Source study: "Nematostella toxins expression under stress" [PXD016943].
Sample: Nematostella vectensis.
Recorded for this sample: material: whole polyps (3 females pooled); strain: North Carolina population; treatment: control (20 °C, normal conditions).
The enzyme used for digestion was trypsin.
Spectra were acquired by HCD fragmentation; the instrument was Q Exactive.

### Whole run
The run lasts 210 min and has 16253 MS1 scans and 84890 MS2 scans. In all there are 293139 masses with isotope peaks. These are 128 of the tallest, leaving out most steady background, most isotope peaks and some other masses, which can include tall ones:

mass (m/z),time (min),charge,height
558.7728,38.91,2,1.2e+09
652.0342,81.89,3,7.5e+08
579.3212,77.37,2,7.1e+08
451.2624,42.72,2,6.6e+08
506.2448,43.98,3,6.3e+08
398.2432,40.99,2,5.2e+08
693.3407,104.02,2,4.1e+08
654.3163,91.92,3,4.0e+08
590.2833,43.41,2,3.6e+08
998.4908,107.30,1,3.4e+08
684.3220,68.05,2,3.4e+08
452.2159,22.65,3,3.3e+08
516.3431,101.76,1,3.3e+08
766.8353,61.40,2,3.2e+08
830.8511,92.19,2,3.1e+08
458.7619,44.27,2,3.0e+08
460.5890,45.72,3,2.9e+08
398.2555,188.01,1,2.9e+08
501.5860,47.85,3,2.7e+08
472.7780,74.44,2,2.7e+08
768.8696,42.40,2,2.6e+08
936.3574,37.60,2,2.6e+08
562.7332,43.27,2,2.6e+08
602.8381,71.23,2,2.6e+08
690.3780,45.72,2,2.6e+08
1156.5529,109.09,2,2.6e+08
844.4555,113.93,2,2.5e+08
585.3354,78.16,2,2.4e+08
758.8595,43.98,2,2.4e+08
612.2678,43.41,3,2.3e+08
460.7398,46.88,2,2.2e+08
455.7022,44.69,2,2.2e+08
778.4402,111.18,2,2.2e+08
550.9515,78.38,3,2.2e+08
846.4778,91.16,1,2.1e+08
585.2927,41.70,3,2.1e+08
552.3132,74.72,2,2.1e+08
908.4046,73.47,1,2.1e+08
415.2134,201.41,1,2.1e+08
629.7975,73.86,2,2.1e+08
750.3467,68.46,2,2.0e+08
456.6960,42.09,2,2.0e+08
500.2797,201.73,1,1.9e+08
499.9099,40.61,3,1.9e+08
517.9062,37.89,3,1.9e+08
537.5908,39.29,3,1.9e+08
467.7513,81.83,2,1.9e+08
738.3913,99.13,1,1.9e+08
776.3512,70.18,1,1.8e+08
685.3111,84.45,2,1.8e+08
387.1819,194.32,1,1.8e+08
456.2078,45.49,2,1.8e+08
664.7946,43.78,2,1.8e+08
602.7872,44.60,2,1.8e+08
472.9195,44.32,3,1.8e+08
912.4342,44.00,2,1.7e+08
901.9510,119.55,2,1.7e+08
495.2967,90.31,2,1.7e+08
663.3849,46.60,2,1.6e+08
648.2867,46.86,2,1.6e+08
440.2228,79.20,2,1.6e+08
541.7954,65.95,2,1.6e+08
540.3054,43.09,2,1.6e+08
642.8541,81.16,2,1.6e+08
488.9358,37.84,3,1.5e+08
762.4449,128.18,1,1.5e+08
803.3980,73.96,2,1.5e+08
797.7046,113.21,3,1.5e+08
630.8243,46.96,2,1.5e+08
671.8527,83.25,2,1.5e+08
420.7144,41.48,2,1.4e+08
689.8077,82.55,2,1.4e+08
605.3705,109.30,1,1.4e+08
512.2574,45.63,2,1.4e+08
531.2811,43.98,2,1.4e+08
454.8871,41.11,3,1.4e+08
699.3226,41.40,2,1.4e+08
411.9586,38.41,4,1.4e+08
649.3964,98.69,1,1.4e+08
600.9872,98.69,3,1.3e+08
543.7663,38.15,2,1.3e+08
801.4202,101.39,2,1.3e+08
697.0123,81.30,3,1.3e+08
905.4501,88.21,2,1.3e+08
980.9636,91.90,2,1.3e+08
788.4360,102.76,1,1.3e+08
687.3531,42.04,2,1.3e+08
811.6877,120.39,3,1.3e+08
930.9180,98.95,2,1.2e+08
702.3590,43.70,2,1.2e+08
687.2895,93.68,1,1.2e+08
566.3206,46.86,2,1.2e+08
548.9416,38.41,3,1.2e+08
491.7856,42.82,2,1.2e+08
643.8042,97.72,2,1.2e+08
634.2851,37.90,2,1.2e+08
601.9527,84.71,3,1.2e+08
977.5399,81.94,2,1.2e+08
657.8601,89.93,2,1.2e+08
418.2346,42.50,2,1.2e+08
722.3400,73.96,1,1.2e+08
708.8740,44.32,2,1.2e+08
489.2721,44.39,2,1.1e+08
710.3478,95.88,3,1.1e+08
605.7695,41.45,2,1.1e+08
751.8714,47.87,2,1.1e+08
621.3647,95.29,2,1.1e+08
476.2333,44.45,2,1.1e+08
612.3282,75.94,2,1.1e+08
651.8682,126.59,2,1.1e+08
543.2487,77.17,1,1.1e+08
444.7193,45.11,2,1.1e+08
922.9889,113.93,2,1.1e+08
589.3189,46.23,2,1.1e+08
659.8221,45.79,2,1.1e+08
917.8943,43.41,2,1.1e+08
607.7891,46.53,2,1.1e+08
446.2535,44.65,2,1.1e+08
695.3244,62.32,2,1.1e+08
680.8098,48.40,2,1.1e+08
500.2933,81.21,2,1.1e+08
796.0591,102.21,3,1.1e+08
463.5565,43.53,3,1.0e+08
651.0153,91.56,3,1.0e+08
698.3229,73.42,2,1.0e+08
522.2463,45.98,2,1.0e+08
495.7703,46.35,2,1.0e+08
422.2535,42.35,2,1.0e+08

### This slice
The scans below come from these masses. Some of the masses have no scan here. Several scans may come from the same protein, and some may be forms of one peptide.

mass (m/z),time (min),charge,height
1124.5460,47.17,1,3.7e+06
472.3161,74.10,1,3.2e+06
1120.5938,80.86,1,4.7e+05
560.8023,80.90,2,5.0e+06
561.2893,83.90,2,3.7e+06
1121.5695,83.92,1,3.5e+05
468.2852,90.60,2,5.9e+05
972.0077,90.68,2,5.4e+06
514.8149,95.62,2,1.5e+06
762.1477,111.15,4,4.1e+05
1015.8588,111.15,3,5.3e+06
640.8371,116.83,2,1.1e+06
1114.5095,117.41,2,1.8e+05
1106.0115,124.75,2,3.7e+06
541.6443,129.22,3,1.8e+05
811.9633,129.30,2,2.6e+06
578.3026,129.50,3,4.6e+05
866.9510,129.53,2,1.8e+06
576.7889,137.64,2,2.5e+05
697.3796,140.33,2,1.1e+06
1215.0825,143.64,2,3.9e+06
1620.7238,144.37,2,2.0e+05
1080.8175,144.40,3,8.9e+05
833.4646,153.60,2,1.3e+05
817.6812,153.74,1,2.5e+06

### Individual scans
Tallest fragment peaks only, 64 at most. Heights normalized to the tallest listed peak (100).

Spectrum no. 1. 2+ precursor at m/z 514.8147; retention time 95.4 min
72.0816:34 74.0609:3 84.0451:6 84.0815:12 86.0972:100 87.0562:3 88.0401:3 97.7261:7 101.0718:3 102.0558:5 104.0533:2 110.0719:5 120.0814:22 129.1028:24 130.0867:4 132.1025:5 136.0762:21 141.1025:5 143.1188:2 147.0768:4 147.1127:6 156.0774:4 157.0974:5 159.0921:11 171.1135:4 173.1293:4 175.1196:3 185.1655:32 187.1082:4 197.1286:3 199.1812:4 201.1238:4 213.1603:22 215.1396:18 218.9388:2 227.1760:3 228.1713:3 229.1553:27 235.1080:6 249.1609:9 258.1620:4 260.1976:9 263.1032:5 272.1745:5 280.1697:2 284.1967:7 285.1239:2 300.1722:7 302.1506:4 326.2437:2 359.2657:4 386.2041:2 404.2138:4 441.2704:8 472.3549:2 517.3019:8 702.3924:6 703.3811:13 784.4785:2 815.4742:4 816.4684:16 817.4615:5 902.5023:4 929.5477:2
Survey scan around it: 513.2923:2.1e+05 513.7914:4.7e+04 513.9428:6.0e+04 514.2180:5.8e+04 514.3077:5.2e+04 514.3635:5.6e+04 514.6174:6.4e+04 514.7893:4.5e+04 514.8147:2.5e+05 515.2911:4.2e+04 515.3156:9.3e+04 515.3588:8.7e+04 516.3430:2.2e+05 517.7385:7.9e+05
Labelled peaks: 147.1127 is y1 +K | 404.2138 is y3 +QE | 517.3019 is y4 +I | 703.3811 is y5 +W | 816.4684 is y6 +L | 929.5477 is y7 +L | 213.1603 is b2 +VL | 326.2437 is b3 +L | 129.1028 is y1-H2O | 130.0867 is y1-NH3 | 386.2041 is y3-H2O | 185.1655 is a2 | 199.1812 is LL-CO internal | 227.1760 is LL internal | 272.1745 is LW-CO internal | 300.1722 is LW internal | 72.0816 is immonium V | 84.0451 is immonium E-H2O | 84.0815 is immonium K-NH3 | 86.0972 is immonium L/I | 101.0718 is immonium Q | 102.0558 is immonium E | 159.0921 is immonium W
Interpretation: VLLWIQEK - 99%
Protein: Opine dehydrogenase domain-containing protein (NEMVEDRAFT_v1g179381, A7RLH1)

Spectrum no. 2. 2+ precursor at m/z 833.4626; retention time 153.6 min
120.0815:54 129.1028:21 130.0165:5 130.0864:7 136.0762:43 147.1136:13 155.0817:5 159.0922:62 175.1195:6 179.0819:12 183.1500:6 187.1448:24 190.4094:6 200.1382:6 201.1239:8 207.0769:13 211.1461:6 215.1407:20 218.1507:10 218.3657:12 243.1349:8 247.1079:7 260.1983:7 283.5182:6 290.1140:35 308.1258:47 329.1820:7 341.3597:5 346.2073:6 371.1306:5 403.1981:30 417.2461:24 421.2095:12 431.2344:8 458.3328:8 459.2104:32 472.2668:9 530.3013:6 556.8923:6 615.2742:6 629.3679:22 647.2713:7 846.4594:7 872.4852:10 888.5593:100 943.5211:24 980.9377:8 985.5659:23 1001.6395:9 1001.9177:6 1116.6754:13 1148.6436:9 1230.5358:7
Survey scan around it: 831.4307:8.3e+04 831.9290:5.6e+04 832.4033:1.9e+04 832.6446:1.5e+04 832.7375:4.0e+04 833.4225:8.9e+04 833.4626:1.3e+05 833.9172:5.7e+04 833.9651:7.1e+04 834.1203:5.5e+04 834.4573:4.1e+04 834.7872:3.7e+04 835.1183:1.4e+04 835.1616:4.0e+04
Labelled peaks: 147.1136 is y1 +K | 260.1983 is y2 +I | 458.3328 is y4 +VV | 888.5593 is y8 | 1001.6395 is y9 +I | 1116.6754 is y10 +D | 207.0769 is b1 +[+43.0058]-Y | 308.1258 is b2 +T | 421.2095 is b3 +L | 129.1028 is y1-H2O | 130.0864 is y1-NH3 | 290.1140 is b2-H2O | 403.1981 is b3-H2O | 647.2713 is b5-H2O | 179.0819 is a1 | 183.1500 is IP-CO internal | 187.1448 is TL-CO internal | 211.1461 is IP internal | 215.1407 is TL internal | 243.1349 is LE internal | 431.2344 is IPYG internal | 459.2104 is TLED internal | 530.3013 is PYGLV internal | 629.3679 is PYGLVV internal | 136.0762 is immonium Y
Interpretation: [+43.0058]-YTLEDIPYGLVVIK - 85%
Protein: Opine dehydrogenase domain-containing protein (NEMVEDRAFT_v1g179381, A7RLH1)

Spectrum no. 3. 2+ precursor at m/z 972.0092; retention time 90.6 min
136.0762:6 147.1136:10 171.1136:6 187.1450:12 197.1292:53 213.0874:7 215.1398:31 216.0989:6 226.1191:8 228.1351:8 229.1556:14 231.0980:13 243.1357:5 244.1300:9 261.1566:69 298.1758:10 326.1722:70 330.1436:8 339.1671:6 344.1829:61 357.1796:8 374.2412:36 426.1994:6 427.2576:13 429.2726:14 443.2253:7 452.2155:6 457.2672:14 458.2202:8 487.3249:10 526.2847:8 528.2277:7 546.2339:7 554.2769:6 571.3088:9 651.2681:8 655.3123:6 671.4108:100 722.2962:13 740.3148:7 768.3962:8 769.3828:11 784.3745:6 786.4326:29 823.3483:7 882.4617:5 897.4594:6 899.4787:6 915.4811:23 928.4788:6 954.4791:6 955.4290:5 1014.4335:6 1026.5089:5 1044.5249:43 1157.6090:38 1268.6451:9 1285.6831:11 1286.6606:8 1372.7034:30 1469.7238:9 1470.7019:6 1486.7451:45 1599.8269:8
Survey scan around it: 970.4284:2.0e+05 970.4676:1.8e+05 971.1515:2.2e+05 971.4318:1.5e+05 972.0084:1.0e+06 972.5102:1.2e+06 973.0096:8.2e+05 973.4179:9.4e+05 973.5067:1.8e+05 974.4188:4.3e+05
Labelled peaks: 147.1136 is y1 +K | 261.1566 is y2 +N | 374.2412 is y3 +I | 487.3249 is y4 +L | 671.4108 is y6 +PS | 786.4326 is y7 +D | 915.4811 is y8 +E | 1044.5249 is y9 +E | 1157.6090 is y10 +L | 1372.7034 is y12 +SQ | 1486.7451 is y13 +N | 1599.8269 is y14 +I | 215.1398 is b2 +IT | 344.1829 is b3 +E | 457.2672 is b4 +I | 571.3088 is b5 +N | 899.4787 is b8 +SQL | 244.1300 is y2-NH3 | 1026.5089 is y9-H2O | 1268.6451 is y11-NH3 | 1469.7238 is y13-NH3 | 197.1292 is b2-H2O | 326.1722 is b3-H2O | 768.3962 is b7-H2O | 769.3828 is b7-NH3 | 882.4617 is b8-NH3 | 187.1450 is a2 | 429.2726 is a4 | 213.0874 is DP internal | 216.0989 is SQ internal | 228.1351 is IN internal | 231.0980 is TE internal | 243.1357 is EI internal | 298.1758 is PSL internal | 330.1436 is NSQ internal | 339.1671 is EIN-H2O internal | 357.1796 is EIN internal | 443.2253 is INSQ internal
Interpretation: ITEINSQLEEDPSLINK - 99%
Protein: Glycine cleavage system H protein (NEMVEDRAFT_v1g81576, A7RHF2)

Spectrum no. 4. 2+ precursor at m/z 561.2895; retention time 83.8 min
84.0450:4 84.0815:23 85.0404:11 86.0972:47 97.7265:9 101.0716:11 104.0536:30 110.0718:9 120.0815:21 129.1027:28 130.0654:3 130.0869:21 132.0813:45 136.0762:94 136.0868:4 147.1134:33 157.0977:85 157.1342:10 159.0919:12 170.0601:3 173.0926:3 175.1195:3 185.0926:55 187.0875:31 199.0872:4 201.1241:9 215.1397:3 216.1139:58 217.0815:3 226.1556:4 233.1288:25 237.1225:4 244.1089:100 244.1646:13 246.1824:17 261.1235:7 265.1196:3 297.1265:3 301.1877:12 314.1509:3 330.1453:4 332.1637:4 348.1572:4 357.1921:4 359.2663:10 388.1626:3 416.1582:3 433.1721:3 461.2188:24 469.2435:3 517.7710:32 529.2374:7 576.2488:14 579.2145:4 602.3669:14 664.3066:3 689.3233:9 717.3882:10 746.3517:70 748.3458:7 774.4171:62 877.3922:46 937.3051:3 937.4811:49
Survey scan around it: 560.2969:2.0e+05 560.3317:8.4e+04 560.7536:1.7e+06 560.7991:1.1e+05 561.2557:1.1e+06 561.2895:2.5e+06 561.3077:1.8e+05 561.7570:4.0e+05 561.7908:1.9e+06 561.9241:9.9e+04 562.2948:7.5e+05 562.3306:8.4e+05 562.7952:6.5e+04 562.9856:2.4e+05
Labelled peaks: 147.1134 is y1 +K | 246.1824 is y2 +V | 359.2663 is y3 +I | 602.3669 is y5 +GW | 717.3882 is y6 +D | 774.4171 is y7 +G | 937.4811 is y8 +Y | 469.2435 is y8^2 | 517.7710 is y9^2 +P | 185.0926 is b2 +SP | 348.1572 is b3 +Y | 129.1027 is y1-H2O | 130.0869 is y1-NH3 | 330.1453 is b3-H2O | 157.0977 is a2 | 216.1139 is GW-CO internal | 233.1288 is PY-CO internal | 244.1089 is GW internal | 261.1235 is PY internal | 357.1921 is GWI internal | 416.1582 is GDGW internal | 433.1721 is PYGD internal | 84.0815 is immonium K-NH3 | 86.0972 is immonium L/I | 136.0762 is immonium Y | 159.0919 is immonium W
Interpretation: SPYGDGWIVK - 99%
Protein: Glycine cleavage system H protein (NEMVEDRAFT_v1g81576, A7RHF2)

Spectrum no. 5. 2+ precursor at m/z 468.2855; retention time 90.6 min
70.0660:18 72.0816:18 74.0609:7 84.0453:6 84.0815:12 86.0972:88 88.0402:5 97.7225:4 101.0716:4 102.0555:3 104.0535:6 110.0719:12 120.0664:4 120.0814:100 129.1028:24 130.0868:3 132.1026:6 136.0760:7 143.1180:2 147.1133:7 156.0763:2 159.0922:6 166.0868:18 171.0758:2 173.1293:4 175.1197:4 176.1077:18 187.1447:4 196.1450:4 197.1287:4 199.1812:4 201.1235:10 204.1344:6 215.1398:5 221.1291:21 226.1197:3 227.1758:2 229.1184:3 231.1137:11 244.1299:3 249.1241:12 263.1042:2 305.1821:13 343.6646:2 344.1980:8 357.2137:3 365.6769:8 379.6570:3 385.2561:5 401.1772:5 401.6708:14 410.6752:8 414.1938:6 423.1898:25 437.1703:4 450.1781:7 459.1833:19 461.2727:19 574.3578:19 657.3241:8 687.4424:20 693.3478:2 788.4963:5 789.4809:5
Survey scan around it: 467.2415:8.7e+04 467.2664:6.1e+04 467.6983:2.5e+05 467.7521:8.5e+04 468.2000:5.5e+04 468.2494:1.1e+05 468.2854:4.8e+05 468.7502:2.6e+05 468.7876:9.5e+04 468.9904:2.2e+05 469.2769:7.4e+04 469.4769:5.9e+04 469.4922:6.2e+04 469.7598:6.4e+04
Labelled peaks: 147.1133 is y1 +K | 461.2727 is y4 +KGE | 574.3578 is y5 +L | 687.4424 is y6 +L | 788.4963 is y7 +T | 249.1241 is b2 +FT | 129.1028 is y1-H2O | 130.0868 is y1-NH3 | 231.1137 is b2-H2O | 344.1980 is b3-H2O | 221.1291 is a2 | 187.1447 is TL-CO internal | 197.1287 is TL-H2O internal | 199.1812 is LL-CO internal | 215.1398 is TL internal | 227.1758 is LL internal | 74.0609 is immonium T | 84.0453 is immonium E-H2O | 84.0815 is immonium K-NH3 | 86.0972 is immonium L/I | 102.0555 is immonium E | 120.0814 is immonium F
Interpretation: FTLLKGEK - 90%
Protein: C2 domain-containing protein (NEMVEDRAFT_v1g206596, A7S4B3)

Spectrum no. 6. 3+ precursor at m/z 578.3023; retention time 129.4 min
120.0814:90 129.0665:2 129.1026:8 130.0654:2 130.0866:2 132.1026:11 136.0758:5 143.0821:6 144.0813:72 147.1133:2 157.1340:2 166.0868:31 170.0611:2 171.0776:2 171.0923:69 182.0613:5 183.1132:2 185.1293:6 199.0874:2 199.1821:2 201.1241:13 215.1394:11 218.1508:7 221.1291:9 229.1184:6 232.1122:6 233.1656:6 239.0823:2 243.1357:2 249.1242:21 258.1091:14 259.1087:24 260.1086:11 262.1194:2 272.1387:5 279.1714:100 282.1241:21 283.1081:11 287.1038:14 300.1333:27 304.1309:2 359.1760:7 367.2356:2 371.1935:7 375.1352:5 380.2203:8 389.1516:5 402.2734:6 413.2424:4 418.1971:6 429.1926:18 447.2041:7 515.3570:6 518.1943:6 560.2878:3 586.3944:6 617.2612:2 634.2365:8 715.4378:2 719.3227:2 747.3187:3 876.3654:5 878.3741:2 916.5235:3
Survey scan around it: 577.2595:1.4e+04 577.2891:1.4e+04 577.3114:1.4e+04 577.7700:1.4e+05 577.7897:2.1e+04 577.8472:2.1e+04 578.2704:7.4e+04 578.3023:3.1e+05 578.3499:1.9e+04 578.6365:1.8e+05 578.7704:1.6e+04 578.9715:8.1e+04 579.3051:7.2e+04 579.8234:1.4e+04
Labelled peaks: 147.1133 is y1 +K | 218.1508 is y2 +A | 402.2734 is y4 +AI | 515.3570 is y5 +L | 586.3944 is y6 +A | 715.4378 is y7 +E | 143.0821 is b2 +AA | 258.1091 is b3 +D | 371.1935 is b4 +L | 129.1026 is y1-H2O | 130.0866 is y1-NH3 | 201.1241 is y2-NH3
Interpretation: AADLLSDMSNEALAIAK - 90%
Protein: Opine dehydrogenase domain-containing protein (NEMVEDRAFT_v1g179381, A7RLH1)

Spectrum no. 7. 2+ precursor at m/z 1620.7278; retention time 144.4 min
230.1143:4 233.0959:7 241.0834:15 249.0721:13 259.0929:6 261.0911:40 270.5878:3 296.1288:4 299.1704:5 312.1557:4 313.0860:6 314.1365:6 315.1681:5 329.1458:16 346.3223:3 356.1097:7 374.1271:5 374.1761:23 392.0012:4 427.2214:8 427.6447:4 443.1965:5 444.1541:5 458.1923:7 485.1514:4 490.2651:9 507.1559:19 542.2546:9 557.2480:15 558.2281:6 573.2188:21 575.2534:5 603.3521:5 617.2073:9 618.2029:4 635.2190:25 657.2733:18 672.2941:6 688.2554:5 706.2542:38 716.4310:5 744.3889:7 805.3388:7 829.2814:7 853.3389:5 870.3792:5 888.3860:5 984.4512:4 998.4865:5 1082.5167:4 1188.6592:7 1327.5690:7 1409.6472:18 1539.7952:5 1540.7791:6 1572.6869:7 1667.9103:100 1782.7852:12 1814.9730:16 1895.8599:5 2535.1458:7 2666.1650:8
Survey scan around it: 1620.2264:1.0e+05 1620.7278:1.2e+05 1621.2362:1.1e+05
Labelled peaks: 249.0721 is y2 +DD | 507.1559 is y4 +EE | 635.2190 is y5 +Q | 706.2542 is y6 +A | 1409.6472 is y12 | 1782.7852 is y15 +DEE | 1895.8599 is y16 +L | 261.0911 is b2 +ME | 374.1761 is b3 +L | 575.2534 is b5 +SN | 672.2941 is b6 +P | 888.3860 is b8 +SE | 1572.6869 is b14 | 617.2073 is y5-H2O | 688.2554 is y6-H2O | 443.1965 is b4-H2O | 557.2480 is b5-H2O | 558.2281 is b5-NH3 | 870.3792 is b8-H2O | 984.4512 is b9-NH3 | 1327.5690 is b12-NH3 | 233.0959 is a2 | 241.0834 is EE-H2O internal | 259.0929 is EE internal | 299.1704 is VAQ internal | 314.1365 is PSE internal | 315.1681 is LSN internal | 329.1458 is AQE internal | 427.2214 is PSEL internal | 458.1923 is AQEE internal | 657.2733 is PSELDD internal
Interpretation: MELSNPSELDDLLDEEAYKELVAQEEDD at M+1 - 90%
Protein: Glycine cleavage system H protein (NEMVEDRAFT_v1g81576, A7RHF2)

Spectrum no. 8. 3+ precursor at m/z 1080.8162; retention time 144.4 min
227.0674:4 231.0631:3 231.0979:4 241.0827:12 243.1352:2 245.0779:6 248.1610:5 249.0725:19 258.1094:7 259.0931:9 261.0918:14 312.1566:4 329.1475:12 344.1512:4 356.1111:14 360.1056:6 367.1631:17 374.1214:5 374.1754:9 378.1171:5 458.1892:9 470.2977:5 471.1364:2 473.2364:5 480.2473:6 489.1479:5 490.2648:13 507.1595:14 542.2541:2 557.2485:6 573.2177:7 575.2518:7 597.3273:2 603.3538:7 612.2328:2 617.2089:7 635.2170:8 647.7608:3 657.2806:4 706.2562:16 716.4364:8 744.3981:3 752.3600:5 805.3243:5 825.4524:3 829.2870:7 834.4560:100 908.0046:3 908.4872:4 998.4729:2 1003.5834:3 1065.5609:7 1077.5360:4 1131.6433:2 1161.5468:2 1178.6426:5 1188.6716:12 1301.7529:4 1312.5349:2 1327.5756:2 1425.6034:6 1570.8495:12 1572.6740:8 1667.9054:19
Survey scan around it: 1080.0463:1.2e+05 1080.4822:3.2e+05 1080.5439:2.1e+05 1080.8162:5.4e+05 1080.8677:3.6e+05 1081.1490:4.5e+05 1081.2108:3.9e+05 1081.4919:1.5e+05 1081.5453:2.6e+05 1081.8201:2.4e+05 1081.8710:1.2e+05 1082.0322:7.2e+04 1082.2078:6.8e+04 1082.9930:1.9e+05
Labelled peaks: 249.0725 is y2 +DD | 378.1171 is y3 +E | 507.1595 is y4 +E | 635.2170 is y5 +Q | 706.2562 is y6 +A | 805.3243 is y7 +V | 261.0918 is b2 +ME | 374.1754 is b3 +L | 575.2518 is b5 +SN | 231.0631 is y2-H2O | 360.1056 is y3-H2O | 489.1479 is y4-H2O | 617.2089 is y5-H2O | 1327.5756 is b12-NH3 | 329.1475 is AQE internal | 356.1111 is DEE-H2O internal | 374.1214 is DEE internal | 458.1892 is AQEE internal | 470.2977 is KELV internal
Interpretation: MELSNPSELDDLLDEEAYKELVAQEEDD at M+1 - 80%; else MELSN[+0.9840]PSELDDLLDEEAYKELVAQEEDD - 10%
Protein: Glycine cleavage system H protein (NEMVEDRAFT_v1g81576, A7RHF2)

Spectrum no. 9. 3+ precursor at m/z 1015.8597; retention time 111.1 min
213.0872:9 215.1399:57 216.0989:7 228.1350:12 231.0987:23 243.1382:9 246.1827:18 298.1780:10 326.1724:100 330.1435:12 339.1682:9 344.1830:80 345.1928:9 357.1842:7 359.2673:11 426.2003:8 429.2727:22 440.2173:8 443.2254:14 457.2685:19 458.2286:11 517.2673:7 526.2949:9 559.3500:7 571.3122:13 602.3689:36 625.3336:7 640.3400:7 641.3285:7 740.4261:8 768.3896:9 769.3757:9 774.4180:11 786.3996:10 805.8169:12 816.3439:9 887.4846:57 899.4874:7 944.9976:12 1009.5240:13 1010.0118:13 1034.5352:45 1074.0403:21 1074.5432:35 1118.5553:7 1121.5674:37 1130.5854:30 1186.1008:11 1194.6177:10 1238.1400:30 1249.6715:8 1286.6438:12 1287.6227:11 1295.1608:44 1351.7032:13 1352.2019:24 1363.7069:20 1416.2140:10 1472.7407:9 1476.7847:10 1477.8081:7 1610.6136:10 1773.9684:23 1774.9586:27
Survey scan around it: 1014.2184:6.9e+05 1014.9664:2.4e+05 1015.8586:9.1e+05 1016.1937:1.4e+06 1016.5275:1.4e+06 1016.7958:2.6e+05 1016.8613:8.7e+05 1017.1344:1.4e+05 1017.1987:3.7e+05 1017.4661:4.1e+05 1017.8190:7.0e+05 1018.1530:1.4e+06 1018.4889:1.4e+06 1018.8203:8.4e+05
Against scan 3, the neutral mass is about 1102.55 Da heavier. The peaks in common include scan 3's b2, b3, b4, b5 and b8. Moved by the same mass: that scan's y1 to 1249.6715 (y11 here), y2 to 1363.7069 (y12 here), y3 to 1476.7847 (y13 here), y6 to 1773.9684 (y16 here).
Labelled peaks: 246.1827 is y2 +VK | 359.2673 is y3 +I | 602.3689 is y5 +GW | 774.4180 is y7 +GD | 1034.5352 is y9 +PY | 1121.5674 is y10 +S | 1249.6715 is y11 +K | 625.3336 is y11^2 | 1363.7069 is y12 +N | 1476.7847 is y13 +I | 1773.9684 is y16 +PSL | 887.4846 is y16^2 | 944.9976 is y17^2 +D | 1009.5240 is y18^2 +E | 1074.0403 is y19^2 +E | 1130.5854 is y20^2 +L | 1194.6177 is y21^2 +Q | 1238.1400 is y22^2 +S | 1295.1608 is y23^2 +N | 1351.7032 is y24^2 +I | 1416.2140 is y25^2 +E | 215.1399 is b2 +IT | 344.1830 is b3 +E | 457.2685 is b4 +I | 571.3122 is b5 +N | 786.3996 is b7 +SQ | 899.4874 is b8 +L | 1186.1008 is y21-NH3^2 | 1286.6438 is y23-NH3^2 | 326.1724 is b3-H2O | 768.3896 is b7-H2O | 769.3757 is b7-NH3 | 429.2727 is a4 | 213.0872 is DP internal | 216.0989 is SQ internal | 228.1350 is IN internal | 231.0987 is TE internal | 298.1780 is PSL internal | 330.1435 is NSQ internal | 443.2254 is INSQ internal | 458.2286 is TEIN internal | 1074.5432 is y19^2+i | 1352.2019 is y24^2+i | 1774.9586 is y16+i
Interpretation: ITEINSQLEEDPSLINKSPYGDGWIVK - 99%
Protein: Glycine cleavage system H protein (NEMVEDRAFT_v1g81576, A7RHF2)

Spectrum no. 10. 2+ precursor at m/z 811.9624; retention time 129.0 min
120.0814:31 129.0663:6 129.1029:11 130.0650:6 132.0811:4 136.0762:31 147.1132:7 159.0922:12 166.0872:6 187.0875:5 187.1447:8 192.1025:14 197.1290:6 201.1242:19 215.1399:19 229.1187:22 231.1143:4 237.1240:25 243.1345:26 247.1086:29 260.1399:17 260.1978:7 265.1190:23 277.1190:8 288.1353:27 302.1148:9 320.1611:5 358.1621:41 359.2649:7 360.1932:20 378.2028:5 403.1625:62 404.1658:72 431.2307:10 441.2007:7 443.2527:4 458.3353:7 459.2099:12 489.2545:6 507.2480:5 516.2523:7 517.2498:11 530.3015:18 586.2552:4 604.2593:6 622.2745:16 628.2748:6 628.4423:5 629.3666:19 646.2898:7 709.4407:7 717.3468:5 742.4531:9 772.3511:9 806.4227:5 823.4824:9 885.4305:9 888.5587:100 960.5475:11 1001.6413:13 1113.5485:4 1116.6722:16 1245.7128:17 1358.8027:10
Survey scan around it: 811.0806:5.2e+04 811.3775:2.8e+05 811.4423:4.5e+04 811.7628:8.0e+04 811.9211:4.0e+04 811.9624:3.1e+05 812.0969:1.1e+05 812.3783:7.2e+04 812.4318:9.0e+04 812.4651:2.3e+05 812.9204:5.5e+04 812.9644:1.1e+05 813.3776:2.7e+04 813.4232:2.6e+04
Against scan 2, the neutral mass is about 43.00 Da lighter. Shared peaks include scan 2's y1, y2, y4, y8, y9 and y10. Moved by the same mass: scan 2's b2 to 265.1190, b3 to 378.2028.
Labelled peaks: 147.1132 is y1 +K | 260.1978 is y2 +I | 359.2649 is y3 +V | 458.3353 is y4 +V | 628.4423 is y6 +GL | 888.5587 is y8 +PY | 1001.6413 is y9 +I | 1116.6722 is y10 +D | 1245.7128 is y11 +E | 1358.8027 is y12 +L | 265.1190 is b2 +YT | 378.2028 is b3 +L | 507.2480 is b4 +E | 622.2745 is b5 +D | 129.1029 is y1-H2O | 247.1086 is b2-H2O | 360.1932 is b3-H2O | 604.2593 is b5-H2O | 717.3468 is b6-H2O | 237.1240 is a2 | 358.1621 is LED internal | 431.2307 is IPYG internal | 459.2099 is TLED internal | 530.3015 is PYGLV internal | 629.3666 is PYGLVV internal | 136.0762 is immonium Y
Interpretation: YTLEDIPYGLVVIK - 99%
Protein: Opine dehydrogenase domain-containing protein (NEMVEDRAFT_v1g179381, A7RLH1)

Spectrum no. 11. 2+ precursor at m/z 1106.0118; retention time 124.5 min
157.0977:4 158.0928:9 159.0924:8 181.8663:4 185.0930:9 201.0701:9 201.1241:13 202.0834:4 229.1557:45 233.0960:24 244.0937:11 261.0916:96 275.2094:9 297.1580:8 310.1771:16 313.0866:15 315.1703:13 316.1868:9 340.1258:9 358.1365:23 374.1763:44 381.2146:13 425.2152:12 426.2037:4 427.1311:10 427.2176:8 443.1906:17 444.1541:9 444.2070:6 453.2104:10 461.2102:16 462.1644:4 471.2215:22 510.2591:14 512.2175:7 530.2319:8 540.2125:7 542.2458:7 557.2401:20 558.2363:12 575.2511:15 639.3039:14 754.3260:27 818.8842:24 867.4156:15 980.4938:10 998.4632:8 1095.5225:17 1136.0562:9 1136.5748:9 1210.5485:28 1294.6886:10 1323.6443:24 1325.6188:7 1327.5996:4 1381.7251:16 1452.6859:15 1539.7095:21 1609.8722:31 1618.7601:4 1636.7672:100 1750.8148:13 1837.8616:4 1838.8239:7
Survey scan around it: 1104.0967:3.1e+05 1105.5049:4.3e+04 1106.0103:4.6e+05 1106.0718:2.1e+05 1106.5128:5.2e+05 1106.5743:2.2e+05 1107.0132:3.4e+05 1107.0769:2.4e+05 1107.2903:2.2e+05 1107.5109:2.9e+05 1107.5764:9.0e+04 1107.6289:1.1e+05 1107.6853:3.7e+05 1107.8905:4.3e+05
Labelled peaks: 310.1771 is y2 +YK | 381.2146 is y3 +A | 510.2591 is y4 +E | 639.3039 is y5 +E | 754.3260 is y6 +D | 867.4156 is y7 +L | 980.4938 is y8 +L | 1095.5225 is y9 +D | 1210.5485 is y10 +D | 1323.6443 is y11 +L | 1452.6859 is y12 +E | 1539.7095 is y13 +S | 1636.7672 is y14 +P | 818.8842 is y14^2 | 1750.8148 is y15 +N | 1837.8616 is y16 +S | 261.0916 is b2 +ME | 374.1763 is b3 +L | 461.2102 is b4 +S | 575.2511 is b5 +N | 1618.7601 is y14-H2O | 443.1906 is b4-H2O | 557.2401 is b5-H2O | 233.0960 is a2 | 157.0977 is PS-CO internal | 185.0930 is PS internal | 201.1241 is LS internal | 202.0834 is SN internal | 297.1580 is LSN-H2O internal | 315.1703 is LSN internal | 427.2176 is PSEL internal | 542.2458 is PSELD internal
Interpretation: MELSNPSELDDLLDEEAYK - 99%
Protein: Glycine cleavage system H protein (NEMVEDRAFT_v1g81576, A7RHF2)

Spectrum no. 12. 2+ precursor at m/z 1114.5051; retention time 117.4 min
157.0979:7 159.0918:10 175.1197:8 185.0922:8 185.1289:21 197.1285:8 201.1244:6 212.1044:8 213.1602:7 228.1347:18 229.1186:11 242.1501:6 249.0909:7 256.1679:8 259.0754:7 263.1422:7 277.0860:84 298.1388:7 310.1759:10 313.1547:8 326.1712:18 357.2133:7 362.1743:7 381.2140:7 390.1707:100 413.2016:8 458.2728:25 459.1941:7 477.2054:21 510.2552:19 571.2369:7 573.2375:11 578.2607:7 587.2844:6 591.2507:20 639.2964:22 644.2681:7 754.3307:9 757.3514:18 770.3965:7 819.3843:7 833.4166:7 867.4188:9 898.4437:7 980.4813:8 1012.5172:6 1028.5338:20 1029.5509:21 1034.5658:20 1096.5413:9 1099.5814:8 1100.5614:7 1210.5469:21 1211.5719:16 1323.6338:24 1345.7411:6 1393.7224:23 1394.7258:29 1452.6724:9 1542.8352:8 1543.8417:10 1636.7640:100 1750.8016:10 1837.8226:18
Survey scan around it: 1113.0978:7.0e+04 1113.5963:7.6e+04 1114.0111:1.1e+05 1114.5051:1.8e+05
Labelled peaks: 310.1759 is y2 +YK | 381.2140 is y3 +A | 510.2552 is y4 +E | 639.2964 is y5 +E | 754.3307 is y6 +D | 867.4188 is y7 +L | 980.4813 is y8 +L | 1210.5469 is y10 +DD | 1323.6338 is y11 +L | 1452.6724 is y12 +E | 1636.7640 is y14 +PS | 1750.8016 is y15 +N | 1837.8226 is y16 +S | 277.0860 is b2 +M[+15.9949]E | 390.1707 is b3 +L | 477.2054 is b4 +S | 591.2507 is b5 +N | 259.0754 is b2-H2O | 326.1712 is b3-CH4SO | 413.2016 is b4-CH4SO | 459.1941 is b4-H2O | 573.2375 is b5-H2O | 249.0909 is a2 | 362.1743 is a3 | 157.0979 is PS-CO internal | 185.0922 is PS internal | 201.1244 is LS internal | 212.1044 is NP internal | 229.1186 is LD internal
Interpretation: M[+15.9949]ELSNPSELDDLLDEEAYK at M+1 - 99%
Protein: Glycine cleavage system H protein (NEMVEDRAFT_v1g81576, A7RHF2)

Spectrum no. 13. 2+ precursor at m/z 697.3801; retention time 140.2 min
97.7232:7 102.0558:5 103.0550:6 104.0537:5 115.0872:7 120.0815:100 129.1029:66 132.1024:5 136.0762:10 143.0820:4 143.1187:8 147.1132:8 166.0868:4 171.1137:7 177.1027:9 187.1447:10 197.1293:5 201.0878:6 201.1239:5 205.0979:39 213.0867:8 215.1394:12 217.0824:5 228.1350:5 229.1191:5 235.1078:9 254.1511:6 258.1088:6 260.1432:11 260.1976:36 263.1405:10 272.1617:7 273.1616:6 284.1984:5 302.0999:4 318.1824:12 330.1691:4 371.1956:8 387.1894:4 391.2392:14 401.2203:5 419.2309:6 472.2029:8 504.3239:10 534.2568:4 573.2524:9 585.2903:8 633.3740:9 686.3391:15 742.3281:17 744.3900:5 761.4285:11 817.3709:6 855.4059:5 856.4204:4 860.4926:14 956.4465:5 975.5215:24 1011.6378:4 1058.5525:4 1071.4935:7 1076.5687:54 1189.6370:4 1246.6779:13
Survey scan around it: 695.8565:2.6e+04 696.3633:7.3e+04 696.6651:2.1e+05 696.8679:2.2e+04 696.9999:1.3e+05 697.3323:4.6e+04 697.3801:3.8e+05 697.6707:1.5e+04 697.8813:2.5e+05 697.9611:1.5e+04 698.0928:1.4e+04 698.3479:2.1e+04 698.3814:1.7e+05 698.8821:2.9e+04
Labelled peaks: 132.1024 is y1 +L | 260.1976 is y2 +K | 391.2392 is y3 +M | 504.3239 is y4 +L | 761.4285 is y6 +QE | 860.4926 is y7 +V | 975.5215 is y8 +D | 1076.5687 is y9 +T | 1246.6779 is y11 +GI | 205.0979 is b2 +FG | 318.1824 is b3 +I | 419.2309 is b4 +T | 534.2568 is b5 +D | 1058.5525 is y9-H2O | 401.2203 is b4-H2O | 177.1027 is a2 | 143.1187 is GI-CO internal | 171.1137 is GI internal | 187.1447 is IT-CO internal | 197.1293 is IT-H2O internal | 215.1394 is IT internal | 217.0824 is TD internal | 228.1350 is VQ internal | 254.1511 is GIT-H2O internal | 258.1088 is QE internal | 260.1432 is MK internal | 272.1617 is GIT internal | 330.1691 is ITD internal | 371.1956 is QEL internal | 387.1894 is GITD internal | 472.2029 is DVQE internal | 102.0558 is immonium E | 104.0537 is immonium M | 120.0815 is immonium F
Interpretation: FGITDVQELMKL - 99%
Protein: Opine dehydrogenase domain-containing protein (NEMVEDRAFT_v1g179381, A7RLH1)

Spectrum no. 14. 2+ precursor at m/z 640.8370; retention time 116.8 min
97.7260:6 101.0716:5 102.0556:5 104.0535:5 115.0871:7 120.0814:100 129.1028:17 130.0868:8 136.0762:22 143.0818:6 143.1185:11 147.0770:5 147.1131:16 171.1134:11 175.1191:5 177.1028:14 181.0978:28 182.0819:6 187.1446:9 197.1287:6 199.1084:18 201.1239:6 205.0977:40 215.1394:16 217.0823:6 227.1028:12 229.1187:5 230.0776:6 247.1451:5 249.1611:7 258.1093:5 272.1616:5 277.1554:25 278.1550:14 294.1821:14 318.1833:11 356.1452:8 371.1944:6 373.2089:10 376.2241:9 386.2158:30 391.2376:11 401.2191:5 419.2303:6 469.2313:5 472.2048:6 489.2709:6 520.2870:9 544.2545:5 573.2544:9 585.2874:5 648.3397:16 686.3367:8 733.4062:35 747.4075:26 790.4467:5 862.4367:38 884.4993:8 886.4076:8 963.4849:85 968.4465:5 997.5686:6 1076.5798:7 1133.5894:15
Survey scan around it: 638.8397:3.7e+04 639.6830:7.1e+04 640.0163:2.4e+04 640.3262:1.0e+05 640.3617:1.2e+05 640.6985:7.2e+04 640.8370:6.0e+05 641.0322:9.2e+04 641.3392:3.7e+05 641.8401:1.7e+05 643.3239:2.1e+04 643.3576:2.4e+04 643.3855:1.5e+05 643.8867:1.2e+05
Against scan 13, this peptide measures about 113.09 Da lighter. Shared peaks include that scan's b2, b3 and b4. Shifted by that mass: that scan's y2 to 147.1131 (y1 here), y3 to 278.1550 (y2 here), y4 to 391.2376 (y3 here), y6 to 648.3397 (y5 here), y7 to 747.4075 (y6 here).
Labelled peaks: 147.1131 is y1 +K | 278.1550 is y2 +M | 391.2376 is y3 +L | 520.2870 is y4 +E | 648.3397 is y5 +Q | 747.4075 is y6 +V | 862.4367 is y7 +D | 963.4849 is y8 +T | 1076.5798 is y9 +I | 1133.5894 is y10 +G | 205.0977 is b2 +FG | 318.1833 is b3 +I | 419.2303 is b4 +T | 129.1028 is y1-H2O | 130.0868 is y1-NH3 | 401.2191 is b4-H2O | 177.1028 is a2 | 143.1185 is GI-CO internal | 171.1134 is GI internal | 187.1446 is IT-CO internal | 197.1287 is IT-H2O internal | 215.1394 is IT internal | 217.0823 is TD internal | 258.1093 is QE internal | 272.1616 is GIT internal | 371.1944 is QEL internal | 472.2048 is DVQE internal | 101.0716 is immonium Q | 102.0556 is immonium E | 104.0535 is immonium M | 120.0814 is immonium F
Interpretation: FGITDVQELMK - 99%
Protein: Opine dehydrogenase domain-containing protein (NEMVEDRAFT_v1g179381, A7RLH1)

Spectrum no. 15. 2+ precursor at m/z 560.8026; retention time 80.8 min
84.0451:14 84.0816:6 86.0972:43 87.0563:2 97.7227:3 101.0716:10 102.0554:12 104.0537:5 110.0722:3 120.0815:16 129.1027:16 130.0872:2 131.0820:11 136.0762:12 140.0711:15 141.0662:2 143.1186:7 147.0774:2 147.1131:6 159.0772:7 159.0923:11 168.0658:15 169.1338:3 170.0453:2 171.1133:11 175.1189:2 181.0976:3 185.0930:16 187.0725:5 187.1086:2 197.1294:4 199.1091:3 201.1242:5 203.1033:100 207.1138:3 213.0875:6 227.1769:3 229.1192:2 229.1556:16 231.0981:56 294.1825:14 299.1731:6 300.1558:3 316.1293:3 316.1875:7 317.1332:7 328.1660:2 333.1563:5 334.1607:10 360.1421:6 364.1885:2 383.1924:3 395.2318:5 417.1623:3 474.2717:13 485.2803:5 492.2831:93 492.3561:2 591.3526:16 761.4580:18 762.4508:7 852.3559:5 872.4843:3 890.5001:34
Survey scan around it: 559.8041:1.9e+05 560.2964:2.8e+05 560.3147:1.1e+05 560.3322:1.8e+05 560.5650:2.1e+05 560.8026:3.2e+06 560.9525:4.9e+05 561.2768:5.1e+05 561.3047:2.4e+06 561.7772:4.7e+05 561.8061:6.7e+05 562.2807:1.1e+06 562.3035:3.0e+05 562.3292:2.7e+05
Labelled peaks: 147.1131 is y1 +K | 294.1825 is y2 +F | 395.2318 is y3 +T | 492.2831 is y4 +P | 591.3526 is y5 +V | 761.4580 is y7 +GL | 890.5001 is y8 +E | 231.0981 is b2 +TE | 360.1421 is b3 +E | 417.1623 is b4 +G | 129.1027 is y1-H2O | 130.0872 is y1-NH3 | 474.2717 is y4-H2O | 872.4843 is y8-H2O | 213.0875 is b2-H2O | 203.1033 is a2 | 143.1186 is GL-CO internal | 159.0772 is EG-CO internal | 169.1338 is VP-CO internal | 171.1133 is GL internal | 181.0976 is PT-H2O internal | 187.0725 is EG internal | 197.1294 is VP internal | 199.1091 is PT internal | 300.1558 is EGL internal | 84.0451 is immonium E-H2O | 84.0816 is immonium K-NH3 | 86.0972 is immonium L/I | 102.0554 is immonium E | 120.0815 is immonium F
Interpretation: TEEGLVPTFK - 99%
Protein: Opine dehydrogenase domain-containing protein (NEMVEDRAFT_v1g179381, A7RLH1)

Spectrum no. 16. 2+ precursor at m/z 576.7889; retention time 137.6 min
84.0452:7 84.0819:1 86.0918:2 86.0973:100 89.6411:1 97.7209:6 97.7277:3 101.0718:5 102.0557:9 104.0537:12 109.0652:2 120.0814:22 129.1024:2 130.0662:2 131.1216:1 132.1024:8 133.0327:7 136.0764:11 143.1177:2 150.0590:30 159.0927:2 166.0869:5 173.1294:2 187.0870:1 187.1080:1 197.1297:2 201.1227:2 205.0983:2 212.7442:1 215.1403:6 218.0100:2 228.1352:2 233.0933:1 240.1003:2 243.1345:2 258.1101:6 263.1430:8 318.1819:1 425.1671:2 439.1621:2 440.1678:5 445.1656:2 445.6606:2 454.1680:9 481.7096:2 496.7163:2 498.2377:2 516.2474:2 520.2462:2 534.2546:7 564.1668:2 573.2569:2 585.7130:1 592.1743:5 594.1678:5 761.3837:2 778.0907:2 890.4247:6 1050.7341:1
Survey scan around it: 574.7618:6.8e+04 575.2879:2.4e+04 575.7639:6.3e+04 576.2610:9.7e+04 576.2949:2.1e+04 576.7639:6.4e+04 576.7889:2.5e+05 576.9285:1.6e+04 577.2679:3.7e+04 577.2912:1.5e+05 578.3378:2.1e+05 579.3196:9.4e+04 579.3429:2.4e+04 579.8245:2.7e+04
Compared with scan 14, this peptide measures about 128.10 Da lighter. The peaks in common include that scan's b2 and b3. Shifted by that mass: scan 14's y2 to 150.0590 (y1 here), y3 to 263.1430 (y2 here), y5 to 520.2462 (y4 here).
Labelled peaks: 150.0590 is y1 +M | 263.1430 is y2 +L | 520.2462 is y4 +QE | 205.0983 is b2 +FG | 318.1819 is b3 +I | 534.2546 is b5 +TD | 761.3837 is b7 +VQ | 890.4247 is b8 +E | 187.0870 is b2-H2O | 516.2474 is b5-H2O | 197.1297 is IT-H2O internal | 215.1403 is IT internal | 228.1352 is VQ internal | 240.1003 is QE-H2O internal | 243.1345 is EL internal | 258.1101 is QE internal | 84.0452 is immonium E-H2O | 86.0973 is immonium L/I | 101.0718 is immonium Q | 102.0557 is immonium E | 104.0537 is immonium M | 120.0814 is immonium F
Interpretation: FGITDVQELM - 99%
Protein: Opine dehydrogenase domain-containing protein (NEMVEDRAFT_v1g179381, A7RLH1)

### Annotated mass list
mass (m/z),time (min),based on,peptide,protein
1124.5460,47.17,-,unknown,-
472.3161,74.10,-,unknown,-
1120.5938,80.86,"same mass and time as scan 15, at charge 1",TEEGLVPTFK,Opine dehydrogenase domain-containing protein (A7RLH1)
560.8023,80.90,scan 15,TEEGLVPTFK,Opine dehydrogenase domain-containing protein (A7RLH1)
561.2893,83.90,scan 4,SPYGDGWIVK,Glycine cleavage system H protein (A7RHF2)
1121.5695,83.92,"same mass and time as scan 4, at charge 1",SPYGDGWIVK,Glycine cleavage system H protein (A7RHF2)
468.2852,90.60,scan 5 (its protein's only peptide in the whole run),FTLLKGEK,C2 domain-containing protein (A7S4B3) (rests on one peptide)
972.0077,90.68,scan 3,ITEINSQLEEDPSLINK,Glycine cleavage system H protein (A7RHF2)
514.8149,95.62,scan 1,VLLWIQEK,Opine dehydrogenase domain-containing protein (A7RLH1)
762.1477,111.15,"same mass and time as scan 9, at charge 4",ITEINSQLEEDPSLINKSPYGDGWIVK,Glycine cleavage system H protein (A7RHF2)
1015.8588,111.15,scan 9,ITEINSQLEEDPSLINKSPYGDGWIVK,Glycine cleavage system H protein (A7RHF2)
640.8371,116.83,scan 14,FGITDVQELMK,Opine dehydrogenase domain-containing protein (A7RLH1)
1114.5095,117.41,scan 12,M[+15.9949]ELSNPSELDDLLDEEAYK at M+1,Glycine cleavage system H protein (A7RHF2)
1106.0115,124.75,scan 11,MELSNPSELDDLLDEEAYK,Glycine cleavage system H protein (A7RHF2)
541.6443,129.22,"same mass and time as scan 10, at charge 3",YTLEDIPYGLVVIK,Opine dehydrogenase domain-containing protein (A7RLH1)
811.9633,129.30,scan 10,YTLEDIPYGLVVIK,Opine dehydrogenase domain-containing protein (A7RLH1)
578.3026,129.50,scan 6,AADLLSDMSNEALAIAK,Opine dehydrogenase domain-containing protein (A7RLH1)
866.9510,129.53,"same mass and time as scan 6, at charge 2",AADLLSDMSNEALAIAK,Opine dehydrogenase domain-containing protein (A7RLH1)
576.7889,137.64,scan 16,FGITDVQELM,Opine dehydrogenase domain-containing protein (A7RLH1)
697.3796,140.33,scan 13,FGITDVQELMKL,Opine dehydrogenase domain-containing protein (A7RLH1)
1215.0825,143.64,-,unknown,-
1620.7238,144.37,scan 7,MELSNPSELDDLLDEEAYKELVAQEEDD at M+1,Glycine cleavage system H protein (A7RHF2)
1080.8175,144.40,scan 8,MELSNPSELDDLLDEEAYKELVAQEEDD at M+1 (uncertain),Glycine cleavage system H protein (A7RHF2)
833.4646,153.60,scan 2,[+43.0058]-YTLEDIPYGLVVIK,Opine dehydrogenase domain-containing protein (A7RLH1)
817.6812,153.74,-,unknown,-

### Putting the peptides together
- Scans 1, 2, 6, 10, 13, 14, 15 and 16: 7 peptides of Opine dehydrogenase domain-containing protein (NEMVEDRAFT_v1g179381, A7RLH1). These scans cover residues 247-263, 318-327, 330-343, 359-366 and 391-402 of its 402 residues.
- Scans 3, 4, 7, 8, 9, 11 and 12: 5 peptides of Glycine cleavage system H protein (NEMVEDRAFT_v1g81576, A7RHF2). These scans cover residues 72-126 of its 126 residues.